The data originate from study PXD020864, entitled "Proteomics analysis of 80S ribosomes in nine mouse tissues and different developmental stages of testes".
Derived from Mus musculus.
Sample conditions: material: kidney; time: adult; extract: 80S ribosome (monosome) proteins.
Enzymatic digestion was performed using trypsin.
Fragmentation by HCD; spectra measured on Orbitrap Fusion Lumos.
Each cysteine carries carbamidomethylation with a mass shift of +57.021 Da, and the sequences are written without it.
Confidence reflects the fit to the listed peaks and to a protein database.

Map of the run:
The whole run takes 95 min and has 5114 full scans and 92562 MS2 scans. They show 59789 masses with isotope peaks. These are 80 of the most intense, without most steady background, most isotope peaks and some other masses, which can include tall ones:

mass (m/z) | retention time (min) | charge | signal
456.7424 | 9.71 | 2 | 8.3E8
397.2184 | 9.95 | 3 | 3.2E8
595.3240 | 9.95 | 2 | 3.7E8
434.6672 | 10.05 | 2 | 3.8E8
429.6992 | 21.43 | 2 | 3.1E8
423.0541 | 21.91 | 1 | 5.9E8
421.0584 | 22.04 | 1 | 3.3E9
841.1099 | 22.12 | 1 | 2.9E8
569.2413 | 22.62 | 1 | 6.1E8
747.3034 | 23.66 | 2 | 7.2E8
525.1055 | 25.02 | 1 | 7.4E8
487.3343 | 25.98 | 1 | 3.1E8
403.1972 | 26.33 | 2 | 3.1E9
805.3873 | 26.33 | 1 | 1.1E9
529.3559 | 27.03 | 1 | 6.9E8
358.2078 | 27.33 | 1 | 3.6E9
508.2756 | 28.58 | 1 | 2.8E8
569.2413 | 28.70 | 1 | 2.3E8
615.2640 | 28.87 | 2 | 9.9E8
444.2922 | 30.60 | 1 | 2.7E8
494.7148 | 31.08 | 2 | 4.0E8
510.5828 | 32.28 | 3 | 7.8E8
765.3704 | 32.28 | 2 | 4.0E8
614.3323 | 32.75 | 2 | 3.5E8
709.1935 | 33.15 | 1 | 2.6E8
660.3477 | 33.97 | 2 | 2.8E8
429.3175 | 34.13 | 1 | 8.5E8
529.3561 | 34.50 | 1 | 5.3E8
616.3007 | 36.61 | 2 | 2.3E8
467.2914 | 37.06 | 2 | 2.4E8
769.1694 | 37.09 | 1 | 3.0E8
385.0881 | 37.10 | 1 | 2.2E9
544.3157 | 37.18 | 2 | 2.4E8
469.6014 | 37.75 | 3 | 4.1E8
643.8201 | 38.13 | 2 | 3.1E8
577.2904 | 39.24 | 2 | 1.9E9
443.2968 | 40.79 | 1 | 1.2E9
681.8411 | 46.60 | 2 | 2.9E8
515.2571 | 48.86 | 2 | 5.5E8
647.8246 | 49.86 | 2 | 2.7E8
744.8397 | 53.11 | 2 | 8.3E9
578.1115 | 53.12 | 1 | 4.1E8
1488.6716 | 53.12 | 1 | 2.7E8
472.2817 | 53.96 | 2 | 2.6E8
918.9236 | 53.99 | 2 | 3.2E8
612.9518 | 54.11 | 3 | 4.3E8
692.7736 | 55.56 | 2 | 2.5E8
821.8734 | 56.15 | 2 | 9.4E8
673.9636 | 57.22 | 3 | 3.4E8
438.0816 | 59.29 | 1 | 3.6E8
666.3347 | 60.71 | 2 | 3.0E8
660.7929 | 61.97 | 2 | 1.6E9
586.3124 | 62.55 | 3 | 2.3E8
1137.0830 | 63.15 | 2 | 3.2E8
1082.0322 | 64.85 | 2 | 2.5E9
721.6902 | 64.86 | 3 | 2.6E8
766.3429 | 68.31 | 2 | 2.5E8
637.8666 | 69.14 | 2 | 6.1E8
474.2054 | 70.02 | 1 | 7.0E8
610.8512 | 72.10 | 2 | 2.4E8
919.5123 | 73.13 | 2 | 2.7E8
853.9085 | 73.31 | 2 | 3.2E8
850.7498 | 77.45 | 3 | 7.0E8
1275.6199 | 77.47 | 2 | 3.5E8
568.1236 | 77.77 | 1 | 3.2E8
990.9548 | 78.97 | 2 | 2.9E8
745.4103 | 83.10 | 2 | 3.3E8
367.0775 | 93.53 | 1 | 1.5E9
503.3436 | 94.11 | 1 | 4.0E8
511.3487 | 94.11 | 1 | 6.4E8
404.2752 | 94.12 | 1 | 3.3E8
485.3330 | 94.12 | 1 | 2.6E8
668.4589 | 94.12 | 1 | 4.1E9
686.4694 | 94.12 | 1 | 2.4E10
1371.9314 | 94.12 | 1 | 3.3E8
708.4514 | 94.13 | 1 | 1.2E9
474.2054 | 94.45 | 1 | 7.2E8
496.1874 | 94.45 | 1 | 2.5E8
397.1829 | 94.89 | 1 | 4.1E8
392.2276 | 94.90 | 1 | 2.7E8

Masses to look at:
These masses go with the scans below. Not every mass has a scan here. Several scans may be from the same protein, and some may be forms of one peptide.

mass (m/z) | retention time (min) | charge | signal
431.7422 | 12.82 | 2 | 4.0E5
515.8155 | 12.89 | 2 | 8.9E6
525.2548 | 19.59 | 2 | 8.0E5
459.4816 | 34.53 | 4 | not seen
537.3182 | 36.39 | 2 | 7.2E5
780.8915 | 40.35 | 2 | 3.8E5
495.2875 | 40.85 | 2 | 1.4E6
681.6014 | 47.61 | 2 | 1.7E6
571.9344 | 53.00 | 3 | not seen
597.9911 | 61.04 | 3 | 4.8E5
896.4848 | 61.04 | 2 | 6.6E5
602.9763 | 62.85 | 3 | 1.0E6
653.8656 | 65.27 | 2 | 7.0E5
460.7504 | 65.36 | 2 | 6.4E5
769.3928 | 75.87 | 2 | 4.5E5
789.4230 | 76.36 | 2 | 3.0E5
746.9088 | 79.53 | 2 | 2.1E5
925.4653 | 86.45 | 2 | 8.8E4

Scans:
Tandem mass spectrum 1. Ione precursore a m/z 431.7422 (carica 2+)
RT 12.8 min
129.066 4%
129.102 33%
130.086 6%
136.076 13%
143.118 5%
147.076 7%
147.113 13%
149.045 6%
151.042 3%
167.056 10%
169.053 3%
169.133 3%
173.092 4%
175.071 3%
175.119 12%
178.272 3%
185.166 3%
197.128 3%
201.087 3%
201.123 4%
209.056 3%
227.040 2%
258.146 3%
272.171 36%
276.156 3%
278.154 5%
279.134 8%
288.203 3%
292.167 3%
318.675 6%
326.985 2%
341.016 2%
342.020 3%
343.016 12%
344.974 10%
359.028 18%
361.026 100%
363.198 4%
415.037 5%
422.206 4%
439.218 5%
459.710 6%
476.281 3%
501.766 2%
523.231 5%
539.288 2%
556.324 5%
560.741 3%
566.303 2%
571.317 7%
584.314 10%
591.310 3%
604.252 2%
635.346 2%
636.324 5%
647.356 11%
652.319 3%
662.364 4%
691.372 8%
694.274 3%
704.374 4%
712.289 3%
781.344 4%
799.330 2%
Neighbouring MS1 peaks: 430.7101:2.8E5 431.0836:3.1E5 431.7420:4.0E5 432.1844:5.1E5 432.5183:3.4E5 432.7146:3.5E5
Assignment: YKALDPR
Confidence: 90%
Competing matches: none in contention
Peaks accounted for: y1+ (175.119), y2+ (272.171), y5+ (571.317), b2+ (292.167), b3+ (363.198), b4+ (476.281), b5+ (591.310), imm Y (136.076)

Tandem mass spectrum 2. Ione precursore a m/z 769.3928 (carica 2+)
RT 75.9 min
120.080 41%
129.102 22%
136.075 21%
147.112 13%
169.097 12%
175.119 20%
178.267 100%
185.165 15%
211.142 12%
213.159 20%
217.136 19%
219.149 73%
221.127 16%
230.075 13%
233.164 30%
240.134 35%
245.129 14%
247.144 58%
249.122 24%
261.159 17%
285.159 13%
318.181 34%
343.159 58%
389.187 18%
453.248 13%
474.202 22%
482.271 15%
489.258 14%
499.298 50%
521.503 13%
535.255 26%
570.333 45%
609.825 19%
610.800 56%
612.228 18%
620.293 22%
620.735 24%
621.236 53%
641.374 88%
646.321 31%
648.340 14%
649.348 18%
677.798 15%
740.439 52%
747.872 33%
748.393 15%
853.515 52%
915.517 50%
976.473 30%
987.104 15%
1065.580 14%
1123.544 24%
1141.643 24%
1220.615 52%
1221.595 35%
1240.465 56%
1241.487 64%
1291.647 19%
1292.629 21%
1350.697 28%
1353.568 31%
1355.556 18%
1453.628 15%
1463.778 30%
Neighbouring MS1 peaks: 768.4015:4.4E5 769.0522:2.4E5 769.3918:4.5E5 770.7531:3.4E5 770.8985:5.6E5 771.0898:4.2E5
Assignment: FVAPFNDVIEQMK
Confidence: 90%
Competing matches: none in contention
Peaks accounted for: y1+ (147.112), y4+ (535.255), y5+ (648.340), y8+ (976.473), y9+ (1123.544), y10++ (610.800), y11+ (1291.647), y11++ (646.321), b2+ (247.144), b3+ (318.181), y1-H2O+ (129.102), y3-NH3+ (389.187), a2+ (219.149), int PFND (474.202), imm F (120.080)

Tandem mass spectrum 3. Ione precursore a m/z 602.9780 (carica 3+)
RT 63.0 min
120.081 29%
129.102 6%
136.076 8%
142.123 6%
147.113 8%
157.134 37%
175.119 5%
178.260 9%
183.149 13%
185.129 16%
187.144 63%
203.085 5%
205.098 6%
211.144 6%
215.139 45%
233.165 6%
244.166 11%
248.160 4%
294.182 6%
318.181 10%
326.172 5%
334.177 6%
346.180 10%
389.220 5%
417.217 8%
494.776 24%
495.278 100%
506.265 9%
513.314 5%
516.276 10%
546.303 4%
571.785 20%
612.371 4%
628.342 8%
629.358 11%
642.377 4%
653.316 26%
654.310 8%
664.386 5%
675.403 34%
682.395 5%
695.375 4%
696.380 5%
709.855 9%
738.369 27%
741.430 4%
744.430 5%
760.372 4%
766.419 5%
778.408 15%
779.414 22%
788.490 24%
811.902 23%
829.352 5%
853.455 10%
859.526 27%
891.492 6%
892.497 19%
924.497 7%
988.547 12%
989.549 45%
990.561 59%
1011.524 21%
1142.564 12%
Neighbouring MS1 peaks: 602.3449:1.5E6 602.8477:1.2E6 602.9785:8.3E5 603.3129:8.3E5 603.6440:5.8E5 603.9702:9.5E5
Assignment: ALFGLYMSASHIASNPK
Confidence: 99%
Competing matches: none in contention
Peaks accounted for: y1+ (147.113), y2+ (244.166), y5+ (516.276), y6+ (629.358), y7+ (766.419), y8+ (853.455), y9+ (924.497), y10+ (1011.524), y10++ (506.265), y11+ (1142.564), y11++ (571.785), y12++ (653.316), y13++ (709.855), y14++ (738.369), y15++ (811.902), b2+ (185.129), b4+ (389.220), y1-H2O+ (129.102), a2+ (157.134), int LFG (318.181), int GLY (334.177), imm F (120.081), imm Y (136.076)

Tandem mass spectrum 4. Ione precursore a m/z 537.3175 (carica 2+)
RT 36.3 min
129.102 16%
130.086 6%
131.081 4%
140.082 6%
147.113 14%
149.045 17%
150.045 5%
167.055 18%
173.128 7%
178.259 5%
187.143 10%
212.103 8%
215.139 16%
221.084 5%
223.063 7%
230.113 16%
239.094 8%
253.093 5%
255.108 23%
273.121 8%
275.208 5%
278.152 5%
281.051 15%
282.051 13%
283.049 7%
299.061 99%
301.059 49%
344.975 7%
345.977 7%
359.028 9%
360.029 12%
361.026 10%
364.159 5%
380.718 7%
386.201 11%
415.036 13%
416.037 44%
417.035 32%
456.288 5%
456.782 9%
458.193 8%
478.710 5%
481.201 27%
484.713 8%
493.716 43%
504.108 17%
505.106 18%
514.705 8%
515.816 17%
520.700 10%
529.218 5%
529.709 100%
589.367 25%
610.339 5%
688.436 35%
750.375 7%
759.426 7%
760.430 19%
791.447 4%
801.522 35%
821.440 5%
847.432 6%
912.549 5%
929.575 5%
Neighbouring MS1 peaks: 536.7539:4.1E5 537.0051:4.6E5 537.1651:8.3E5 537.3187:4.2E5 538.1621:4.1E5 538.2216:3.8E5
Assignment: [Carbamyl]-TQLVSNLKK
Confidence: 90%
Competing matches: none in contention
Peaks accounted for: y1+ (147.113), y2+ (275.208), y5+ (589.367), y6+ (688.436), y7+ (801.522), y8+ (929.575), b2+ (273.121), b3+ (386.201), y1-H2O+ (129.102), y1-NH3+ (130.086), y8-NH3+ (912.549), y8-H2O++ (456.288), y8-NH3++ (456.782), b2-H2O+ (255.108)

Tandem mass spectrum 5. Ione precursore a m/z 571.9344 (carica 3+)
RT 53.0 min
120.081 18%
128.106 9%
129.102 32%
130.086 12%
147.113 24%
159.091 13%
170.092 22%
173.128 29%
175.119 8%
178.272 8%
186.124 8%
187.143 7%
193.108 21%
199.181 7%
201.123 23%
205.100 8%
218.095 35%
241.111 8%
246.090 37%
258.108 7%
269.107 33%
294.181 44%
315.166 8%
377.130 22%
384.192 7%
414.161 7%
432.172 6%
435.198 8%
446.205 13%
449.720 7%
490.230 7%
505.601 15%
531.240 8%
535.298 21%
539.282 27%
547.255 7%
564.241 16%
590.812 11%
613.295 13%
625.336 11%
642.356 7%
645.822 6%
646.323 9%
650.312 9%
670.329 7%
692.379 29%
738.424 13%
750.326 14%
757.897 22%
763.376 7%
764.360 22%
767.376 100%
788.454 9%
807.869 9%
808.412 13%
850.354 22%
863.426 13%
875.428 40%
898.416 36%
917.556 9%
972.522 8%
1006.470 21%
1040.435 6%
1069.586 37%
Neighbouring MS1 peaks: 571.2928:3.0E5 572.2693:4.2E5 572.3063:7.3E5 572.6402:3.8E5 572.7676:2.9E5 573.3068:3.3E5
Assignment: VTERYDVTWEEMR
Confidence: 90%
Competing matches: none in contention
Peaks accounted for: y1+ (175.119), y3+ (435.198), y4+ (564.241), y5+ (750.326), y12++ (807.869), b2+ (201.123), b6+ (764.360), b7+ (863.426), a2+ (173.128), imm W (159.091)
Another precursor seems to contribute: HMYVFGDFK, charge 2, m/z 572.27; its peaks: y1+ (147.113), b2+ (269.107), y2+ (294.181), b3+ (432.172), b4+ (531.240), y5+ (613.295), b7+ (850.354), y7+ (875.428), y8+ (1006.470)

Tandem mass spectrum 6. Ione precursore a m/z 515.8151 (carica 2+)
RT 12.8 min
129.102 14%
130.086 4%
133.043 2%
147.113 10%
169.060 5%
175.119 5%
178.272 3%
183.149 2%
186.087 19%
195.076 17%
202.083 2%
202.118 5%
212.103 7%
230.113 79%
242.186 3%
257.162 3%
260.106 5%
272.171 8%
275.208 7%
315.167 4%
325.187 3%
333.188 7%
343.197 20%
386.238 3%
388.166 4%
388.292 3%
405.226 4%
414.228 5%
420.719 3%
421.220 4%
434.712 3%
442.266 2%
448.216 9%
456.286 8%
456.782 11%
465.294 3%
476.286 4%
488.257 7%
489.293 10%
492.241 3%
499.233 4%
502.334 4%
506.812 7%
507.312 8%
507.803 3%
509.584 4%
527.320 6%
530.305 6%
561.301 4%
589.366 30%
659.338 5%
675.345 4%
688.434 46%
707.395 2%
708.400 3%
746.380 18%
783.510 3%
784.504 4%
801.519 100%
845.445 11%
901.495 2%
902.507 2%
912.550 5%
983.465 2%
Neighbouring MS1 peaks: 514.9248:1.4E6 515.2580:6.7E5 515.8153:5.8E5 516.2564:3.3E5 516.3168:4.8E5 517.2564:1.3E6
Relative to scan 4, this peptide measures about 43.00 Da lighter. Recurring here: that scan's y1+, y2+, y5+, y6+ and y7+. Shifted by that mass: that scan's b2+ to 230.113, b3+ to 343.197.
Assignment: TQLVSNLKK
Confidence: 99%
Competing matches: none in contention
Peaks accounted for: y1+ (147.113), y2+ (275.208), y3+ (388.292), y4+ (502.334), y5+ (589.366), y6+ (688.434), y7+ (801.519), y8++ (465.294), b2+ (230.113), b3+ (343.197), b4+ (442.266), y1-H2O+ (129.102), y1-NH3+ (130.086), y7-H2O+ (783.510), y8-NH3+ (912.550), y8-H2O++ (456.286), y8-NH3++ (456.782), b2-H2O+ (212.103), b3-H2O+ (325.187), a2+ (202.118), parent-H2O++ (506.812), int SN (202.083), int LK (242.186), int SNL (315.167), parent-H2O++ isotope (507.312)
Another precursor seems to contribute: HRVIGSGCNLDSAR, charge 3, m/z 514.59; its peaks: y1+ (175.119), y3+ (333.188), y4+ (448.216), y5+ (561.301), y6+ (675.345), b7+ (707.395)

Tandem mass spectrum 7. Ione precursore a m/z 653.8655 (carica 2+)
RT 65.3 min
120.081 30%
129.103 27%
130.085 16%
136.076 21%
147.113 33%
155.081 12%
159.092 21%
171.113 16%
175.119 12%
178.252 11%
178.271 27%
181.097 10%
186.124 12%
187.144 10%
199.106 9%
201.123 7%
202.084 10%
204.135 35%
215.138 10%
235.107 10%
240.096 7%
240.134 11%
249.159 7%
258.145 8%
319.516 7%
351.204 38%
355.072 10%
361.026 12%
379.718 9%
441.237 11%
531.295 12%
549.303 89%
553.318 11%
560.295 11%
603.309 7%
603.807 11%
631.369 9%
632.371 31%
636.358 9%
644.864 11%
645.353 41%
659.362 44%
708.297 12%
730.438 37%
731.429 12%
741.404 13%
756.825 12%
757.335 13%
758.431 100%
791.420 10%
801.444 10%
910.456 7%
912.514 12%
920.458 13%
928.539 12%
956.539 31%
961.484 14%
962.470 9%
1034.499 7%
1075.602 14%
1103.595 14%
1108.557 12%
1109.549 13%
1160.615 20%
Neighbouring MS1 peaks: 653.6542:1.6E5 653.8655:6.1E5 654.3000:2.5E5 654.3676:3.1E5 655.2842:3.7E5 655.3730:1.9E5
Assignment: [Carbamyl]-RFVNVVPTFGK
Confidence: 50%
Competing matches: none in contention
Peaks accounted for: y1+ (147.113), y2+ (204.135), y3+ (351.204), y5+ (549.303), b4+ (560.295), b5+ (659.362), b6+ (758.431), b6++ (379.718), b8+ (956.539), b9+ (1103.595), b10+ (1160.615), y1-H2O+ (129.103), y1-NH3+ (130.085), y2-H2O+ (186.124), y5-H2O+ (531.295), b6-NH3+ (741.404), a5+ (631.369), a6+ (730.438), a8+ (928.539), a9+ (1075.602), parent-H2O++ (644.864), parent-NH3++ (645.353), int PT-CO (171.113), int PT-H2O (181.097), int PT (199.106), imm F (120.081)

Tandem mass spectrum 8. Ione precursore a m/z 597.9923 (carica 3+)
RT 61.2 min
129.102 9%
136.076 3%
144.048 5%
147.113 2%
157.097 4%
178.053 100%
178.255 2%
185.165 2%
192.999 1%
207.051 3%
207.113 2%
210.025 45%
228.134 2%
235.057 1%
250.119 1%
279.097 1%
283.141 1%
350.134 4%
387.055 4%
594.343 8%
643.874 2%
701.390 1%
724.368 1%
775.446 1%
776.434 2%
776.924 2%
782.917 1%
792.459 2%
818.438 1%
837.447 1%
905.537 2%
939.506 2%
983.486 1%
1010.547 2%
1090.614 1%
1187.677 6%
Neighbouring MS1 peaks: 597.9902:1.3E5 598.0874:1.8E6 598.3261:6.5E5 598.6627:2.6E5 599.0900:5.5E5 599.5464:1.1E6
Assignment: GVAYDVPNAIFLEQKK
Confidence: 99%
Competing matches: none in contention
Peaks accounted for: y1+ (147.113), y6+ (792.459), y7+ (905.537), y9+ (1090.614), y10+ (1187.677), y10++ (594.343), y11++ (643.874), y12++ (701.390), y13++ (782.917), y14++ (818.438), b2+ (157.097), b3+ (228.134), b10-NH3+ (983.486), a2+ (129.102), int PNA (283.141), int AYD (350.134), imm Y (136.076)

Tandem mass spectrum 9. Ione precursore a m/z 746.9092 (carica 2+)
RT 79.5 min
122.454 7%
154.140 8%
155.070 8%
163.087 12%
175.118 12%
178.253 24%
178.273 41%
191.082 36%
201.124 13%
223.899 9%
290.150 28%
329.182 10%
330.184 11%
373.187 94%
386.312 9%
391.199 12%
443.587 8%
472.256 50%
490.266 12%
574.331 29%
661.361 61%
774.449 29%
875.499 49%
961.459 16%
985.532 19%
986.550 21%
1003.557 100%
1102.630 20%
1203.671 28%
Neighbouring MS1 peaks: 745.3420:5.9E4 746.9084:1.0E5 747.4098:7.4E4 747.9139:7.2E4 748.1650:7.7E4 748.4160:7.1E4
Assignment: [Carbamyl]-FVTVQTISGTGALR
Confidence: 90%
Competing matches: none in contention
Peaks accounted for: y1+ (175.118), y6+ (574.331), y7+ (661.361), y8+ (774.449), y9+ (875.499), y10+ (1003.557), y11+ (1102.630), y12+ (1203.671), b1+ (191.082), b2+ (290.150), b3+ (391.199), b4+ (490.266), y10-H2O+ (985.532), b3-H2O+ (373.187), b4-H2O+ (472.256), a1+ (163.087), int VT (201.124), int TVQ (329.182)

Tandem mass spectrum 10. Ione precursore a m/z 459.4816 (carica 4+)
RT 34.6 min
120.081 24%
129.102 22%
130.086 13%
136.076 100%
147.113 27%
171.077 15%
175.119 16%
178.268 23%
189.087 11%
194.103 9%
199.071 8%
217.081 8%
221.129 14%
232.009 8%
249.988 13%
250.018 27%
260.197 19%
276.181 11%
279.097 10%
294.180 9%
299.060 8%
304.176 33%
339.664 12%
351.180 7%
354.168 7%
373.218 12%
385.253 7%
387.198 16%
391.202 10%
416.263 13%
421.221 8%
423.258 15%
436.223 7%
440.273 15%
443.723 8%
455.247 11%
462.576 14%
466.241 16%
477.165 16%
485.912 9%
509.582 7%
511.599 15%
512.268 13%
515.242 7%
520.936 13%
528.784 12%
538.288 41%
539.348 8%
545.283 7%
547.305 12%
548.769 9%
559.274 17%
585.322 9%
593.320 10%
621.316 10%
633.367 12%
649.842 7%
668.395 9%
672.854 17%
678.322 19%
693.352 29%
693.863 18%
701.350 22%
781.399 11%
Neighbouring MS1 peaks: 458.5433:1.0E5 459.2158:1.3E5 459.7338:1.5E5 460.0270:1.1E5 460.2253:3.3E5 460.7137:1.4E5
Assignment: NSTFSELFKKEHPDR
Confidence: 99%
Competing matches: none in contention
Peaks accounted for: y1+ (175.119), y3+ (387.198), y3++ (194.103), y6+ (781.399), y6++ (391.202), y7++ (455.247), y8++ (528.784), y9++ (585.322), y10++ (649.842), y11++ (693.352), y11+++ (462.576), y12+++ (511.599), y13+++ (545.283), imm F (120.081)

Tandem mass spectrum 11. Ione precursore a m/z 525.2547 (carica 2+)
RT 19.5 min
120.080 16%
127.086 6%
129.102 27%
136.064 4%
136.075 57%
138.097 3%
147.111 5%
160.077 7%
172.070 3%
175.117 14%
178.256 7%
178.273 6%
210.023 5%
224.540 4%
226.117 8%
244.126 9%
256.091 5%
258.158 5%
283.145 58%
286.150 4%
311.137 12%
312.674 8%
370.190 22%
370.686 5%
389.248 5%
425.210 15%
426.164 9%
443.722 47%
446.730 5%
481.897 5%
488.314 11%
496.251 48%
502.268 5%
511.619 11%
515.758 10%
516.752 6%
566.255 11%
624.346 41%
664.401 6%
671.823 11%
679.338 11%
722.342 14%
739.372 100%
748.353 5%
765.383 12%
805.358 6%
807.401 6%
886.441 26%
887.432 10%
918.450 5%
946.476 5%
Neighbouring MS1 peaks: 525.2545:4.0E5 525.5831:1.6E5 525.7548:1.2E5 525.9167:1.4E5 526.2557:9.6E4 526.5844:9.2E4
Assignment: YFDKASYR
Confidence: 99%
Competing matches: none in contention
Peaks accounted for: y1+ (175.117), y3+ (425.210), y4+ (496.251), y5+ (624.346), y5++ (312.674), y6+ (739.372), y6++ (370.190), y7+ (886.441), y7++ (443.722), b2+ (311.137), b3+ (426.164), y6-NH3+ (722.342), a2+ (283.145), parent-NH3++ (516.752), int DK (244.126), imm F (120.080), imm Y (136.075)

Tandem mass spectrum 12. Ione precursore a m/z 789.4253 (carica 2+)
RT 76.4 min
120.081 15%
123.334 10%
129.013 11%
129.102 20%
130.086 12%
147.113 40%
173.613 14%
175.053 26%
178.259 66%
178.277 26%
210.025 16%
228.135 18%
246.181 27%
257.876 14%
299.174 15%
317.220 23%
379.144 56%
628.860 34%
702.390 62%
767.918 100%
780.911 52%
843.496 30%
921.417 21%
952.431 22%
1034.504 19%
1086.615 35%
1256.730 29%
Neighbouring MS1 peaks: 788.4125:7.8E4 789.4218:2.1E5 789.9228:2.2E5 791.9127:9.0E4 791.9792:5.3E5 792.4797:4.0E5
Assignment: [Carbamyl]-MFGIDKDAIVQAVK
Confidence: 90%
Competing matches: none in contention
Peaks accounted for: y1+ (147.113), y2+ (246.181), y3+ (317.220), y8+ (843.496), y10+ (1086.615), y12+ (1256.730), y12++ (628.860), y13++ (702.390), b1+ (175.053), b3+ (379.144), b8+ (921.417), b9+ (1034.504), y1-H2O+ (129.102), y1-NH3+ (130.086), parent-NH3++ (780.911), int VQ (228.135), int VQA (299.174), imm F (120.081)

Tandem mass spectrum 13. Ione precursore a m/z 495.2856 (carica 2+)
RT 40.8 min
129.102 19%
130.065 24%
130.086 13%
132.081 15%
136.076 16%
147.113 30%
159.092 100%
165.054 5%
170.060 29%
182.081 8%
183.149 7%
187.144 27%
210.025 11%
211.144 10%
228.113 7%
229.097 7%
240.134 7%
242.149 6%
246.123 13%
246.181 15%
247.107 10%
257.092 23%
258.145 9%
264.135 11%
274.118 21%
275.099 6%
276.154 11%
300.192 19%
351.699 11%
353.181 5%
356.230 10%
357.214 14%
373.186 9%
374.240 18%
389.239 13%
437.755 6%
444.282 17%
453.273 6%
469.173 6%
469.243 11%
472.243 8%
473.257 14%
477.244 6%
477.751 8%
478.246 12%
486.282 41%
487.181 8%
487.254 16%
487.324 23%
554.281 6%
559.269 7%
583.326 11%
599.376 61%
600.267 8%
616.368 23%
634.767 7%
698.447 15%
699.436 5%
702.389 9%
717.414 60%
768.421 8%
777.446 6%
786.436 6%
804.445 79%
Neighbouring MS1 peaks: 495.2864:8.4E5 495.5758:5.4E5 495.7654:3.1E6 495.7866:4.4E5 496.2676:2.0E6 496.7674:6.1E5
Assignment: QYVPIIEK
Confidence: 99%
Competing matches: none in contention
Peaks accounted for: y1+ (147.113), y2+ (276.154), y3+ (389.239), y5+ (599.376), y5++ (300.192), y6+ (698.447), y1-H2O+ (129.102), y1-NH3+ (130.086), y2-H2O+ (258.145), b2-H2O+ (274.118), b3-H2O+ (373.186), b5-H2O+ (583.326), a2+ (264.135), parent-H2O++ (486.282), int PIIE (453.273), imm Y (136.076)

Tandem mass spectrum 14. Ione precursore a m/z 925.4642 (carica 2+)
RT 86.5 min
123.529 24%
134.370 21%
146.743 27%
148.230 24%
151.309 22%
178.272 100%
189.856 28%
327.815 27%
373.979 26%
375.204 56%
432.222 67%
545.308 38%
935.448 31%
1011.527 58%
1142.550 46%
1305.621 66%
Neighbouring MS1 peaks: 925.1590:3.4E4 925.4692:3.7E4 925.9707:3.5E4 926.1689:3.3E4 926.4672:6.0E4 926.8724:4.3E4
Assignment: [Carbamyl]-ALFGLYMSASHIASNPK
Confidence: 40%
Competing matches: none in contention
Peaks accounted for: y10+ (1011.527), y11+ (1142.550), y12+ (1305.621), b3+ (375.204), b4+ (432.222), b5+ (545.308)

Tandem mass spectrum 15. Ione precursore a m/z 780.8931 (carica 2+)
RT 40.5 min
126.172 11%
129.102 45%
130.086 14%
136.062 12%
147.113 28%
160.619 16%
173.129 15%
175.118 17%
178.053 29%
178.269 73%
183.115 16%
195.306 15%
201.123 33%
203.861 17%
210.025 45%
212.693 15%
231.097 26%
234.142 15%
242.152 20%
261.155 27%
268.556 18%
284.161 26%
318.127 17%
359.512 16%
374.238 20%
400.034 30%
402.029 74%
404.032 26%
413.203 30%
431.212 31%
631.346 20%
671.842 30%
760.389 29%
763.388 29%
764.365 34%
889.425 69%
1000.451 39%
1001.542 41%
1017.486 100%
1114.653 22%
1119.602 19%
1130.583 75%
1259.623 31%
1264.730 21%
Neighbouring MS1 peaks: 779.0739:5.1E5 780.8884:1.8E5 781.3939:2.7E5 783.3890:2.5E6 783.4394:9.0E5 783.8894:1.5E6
Assignment: LSTELQEEQELNK
Confidence: 99%
Competing matches: none in contention
Peaks accounted for: y1+ (147.113), y2+ (261.155), y3+ (374.238), y5+ (631.346), y6+ (760.389), y7+ (889.425), y8+ (1017.486), y9+ (1130.583), y10+ (1259.623), b2+ (201.123), b4+ (431.212), y1-H2O+ (129.102), y1-NH3+ (130.086), y8-NH3+ (1000.451), b2-H2O+ (183.115), b3-H2O+ (284.161), b4-H2O+ (413.203), a2+ (173.129), int TE (231.097), int STE (318.127)

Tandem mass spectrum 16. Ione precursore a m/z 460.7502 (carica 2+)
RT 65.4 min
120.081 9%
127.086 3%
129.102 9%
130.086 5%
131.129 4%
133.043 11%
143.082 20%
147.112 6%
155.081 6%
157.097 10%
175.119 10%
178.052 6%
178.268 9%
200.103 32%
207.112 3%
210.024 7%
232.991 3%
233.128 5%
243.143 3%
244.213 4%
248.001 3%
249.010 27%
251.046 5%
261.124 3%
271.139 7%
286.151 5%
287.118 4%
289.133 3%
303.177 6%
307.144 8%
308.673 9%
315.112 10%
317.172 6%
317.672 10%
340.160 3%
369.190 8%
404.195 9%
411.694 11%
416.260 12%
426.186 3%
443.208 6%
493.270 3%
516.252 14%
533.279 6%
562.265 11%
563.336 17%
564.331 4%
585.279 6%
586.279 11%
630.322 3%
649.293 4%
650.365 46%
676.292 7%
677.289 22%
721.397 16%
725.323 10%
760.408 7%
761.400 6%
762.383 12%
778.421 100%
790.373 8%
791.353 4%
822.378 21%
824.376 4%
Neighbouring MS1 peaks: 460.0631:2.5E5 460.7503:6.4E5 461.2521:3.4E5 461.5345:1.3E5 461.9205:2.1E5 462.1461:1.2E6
Assignment: [Carbamyl]-VGASFLQR
Confidence: 80%
Competing matches: none in contention
Peaks accounted for: y1+ (175.119), y2+ (303.177), y3+ (416.260), y4+ (563.336), y5+ (650.365), y6+ (721.397), y7+ (778.421), b1+ (143.082), b2+ (200.103), b3+ (271.139), y2-NH3+ (286.151), y5-NH3++ (317.172), y7-H2O+ (760.408), y7-NH3+ (761.400), b4-H2O+ (340.160), a3+ (243.143), imm F (120.081)

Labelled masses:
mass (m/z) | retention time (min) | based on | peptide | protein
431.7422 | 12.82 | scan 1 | YKALDPR | Tkt
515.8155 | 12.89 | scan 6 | TQLVSNLKK | Got2
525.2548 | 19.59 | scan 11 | YFDKASYR | Tkt (or a close relative)
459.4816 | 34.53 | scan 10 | NSTFSELFKKEHPDR | Tkt
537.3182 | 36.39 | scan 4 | [Carbamyl]-TQLVSNLKK | Got2
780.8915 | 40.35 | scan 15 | LSTELQEEQELNK | Brap
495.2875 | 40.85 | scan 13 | QYVPIIEK | Cyp51a1
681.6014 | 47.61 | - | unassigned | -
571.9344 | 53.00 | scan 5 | VTERYDVTWEEMR | Emc2
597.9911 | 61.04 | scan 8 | GVAYDVPNAIFLEQKK | Cyp51a1
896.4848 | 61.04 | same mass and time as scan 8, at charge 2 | GVAYDVPNAIFLEQKK | Cyp51a1
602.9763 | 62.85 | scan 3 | ALFGLYMSASHIASNPK | Emc2
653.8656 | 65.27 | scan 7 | [Carbamyl]-RFVNVVPTFGK (only a guess) | Fau, if the peptide is right
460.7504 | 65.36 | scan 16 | [Carbamyl]-VGASFLQR (uncertain) | Got2, if the peptide is right
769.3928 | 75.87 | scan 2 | FVAPFNDVIEQMK | Brap
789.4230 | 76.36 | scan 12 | [Carbamyl]-MFGIDKDAIVQAVK | Tkt
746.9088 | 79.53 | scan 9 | [Carbamyl]-FVTVQTISGTGALR | Got2
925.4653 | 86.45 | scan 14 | [Carbamyl]-ALFGLYMSASHIASNPK (only a guess) | Emc2, if the peptide is right

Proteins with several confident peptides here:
- Scans 1, 10, 11 and 12: 4 peptides of Transketolase (Tkt, P40142). These scans cover residues 58-64, 141-148, 344-358 and 604-617 of its 623 residues. 1 of the peptides could also come from a close relative.
- Scans 2 and 15: 2 peptides of BRCA1-associated protein (Brap, Q99MP8). These scans cover residues 179-191 and 482-494 of its 591 residues.
- Scans 3 and 5: 2 peptides of ER membrane protein complex subunit 2 (Emc2, Q9CRD2). These scans cover residues 4-16 and 228-244 of its 297 residues. Scan 14 may belong here too.
- Scans 4, 6 and 9: 2 peptides of Aspartate aminotransferase, mitochondrial (Got2, P05202). These scans cover residues 126-139 and 356-364 of its 430 residues. Scan 16 may belong here too.
- Scans 8 and 13: 2 peptides of Lanosterol 14-alpha demethylase (Cyp51a1, Q8K0C4). These scans cover residues 142-157 and 170-177 of its 503 residues.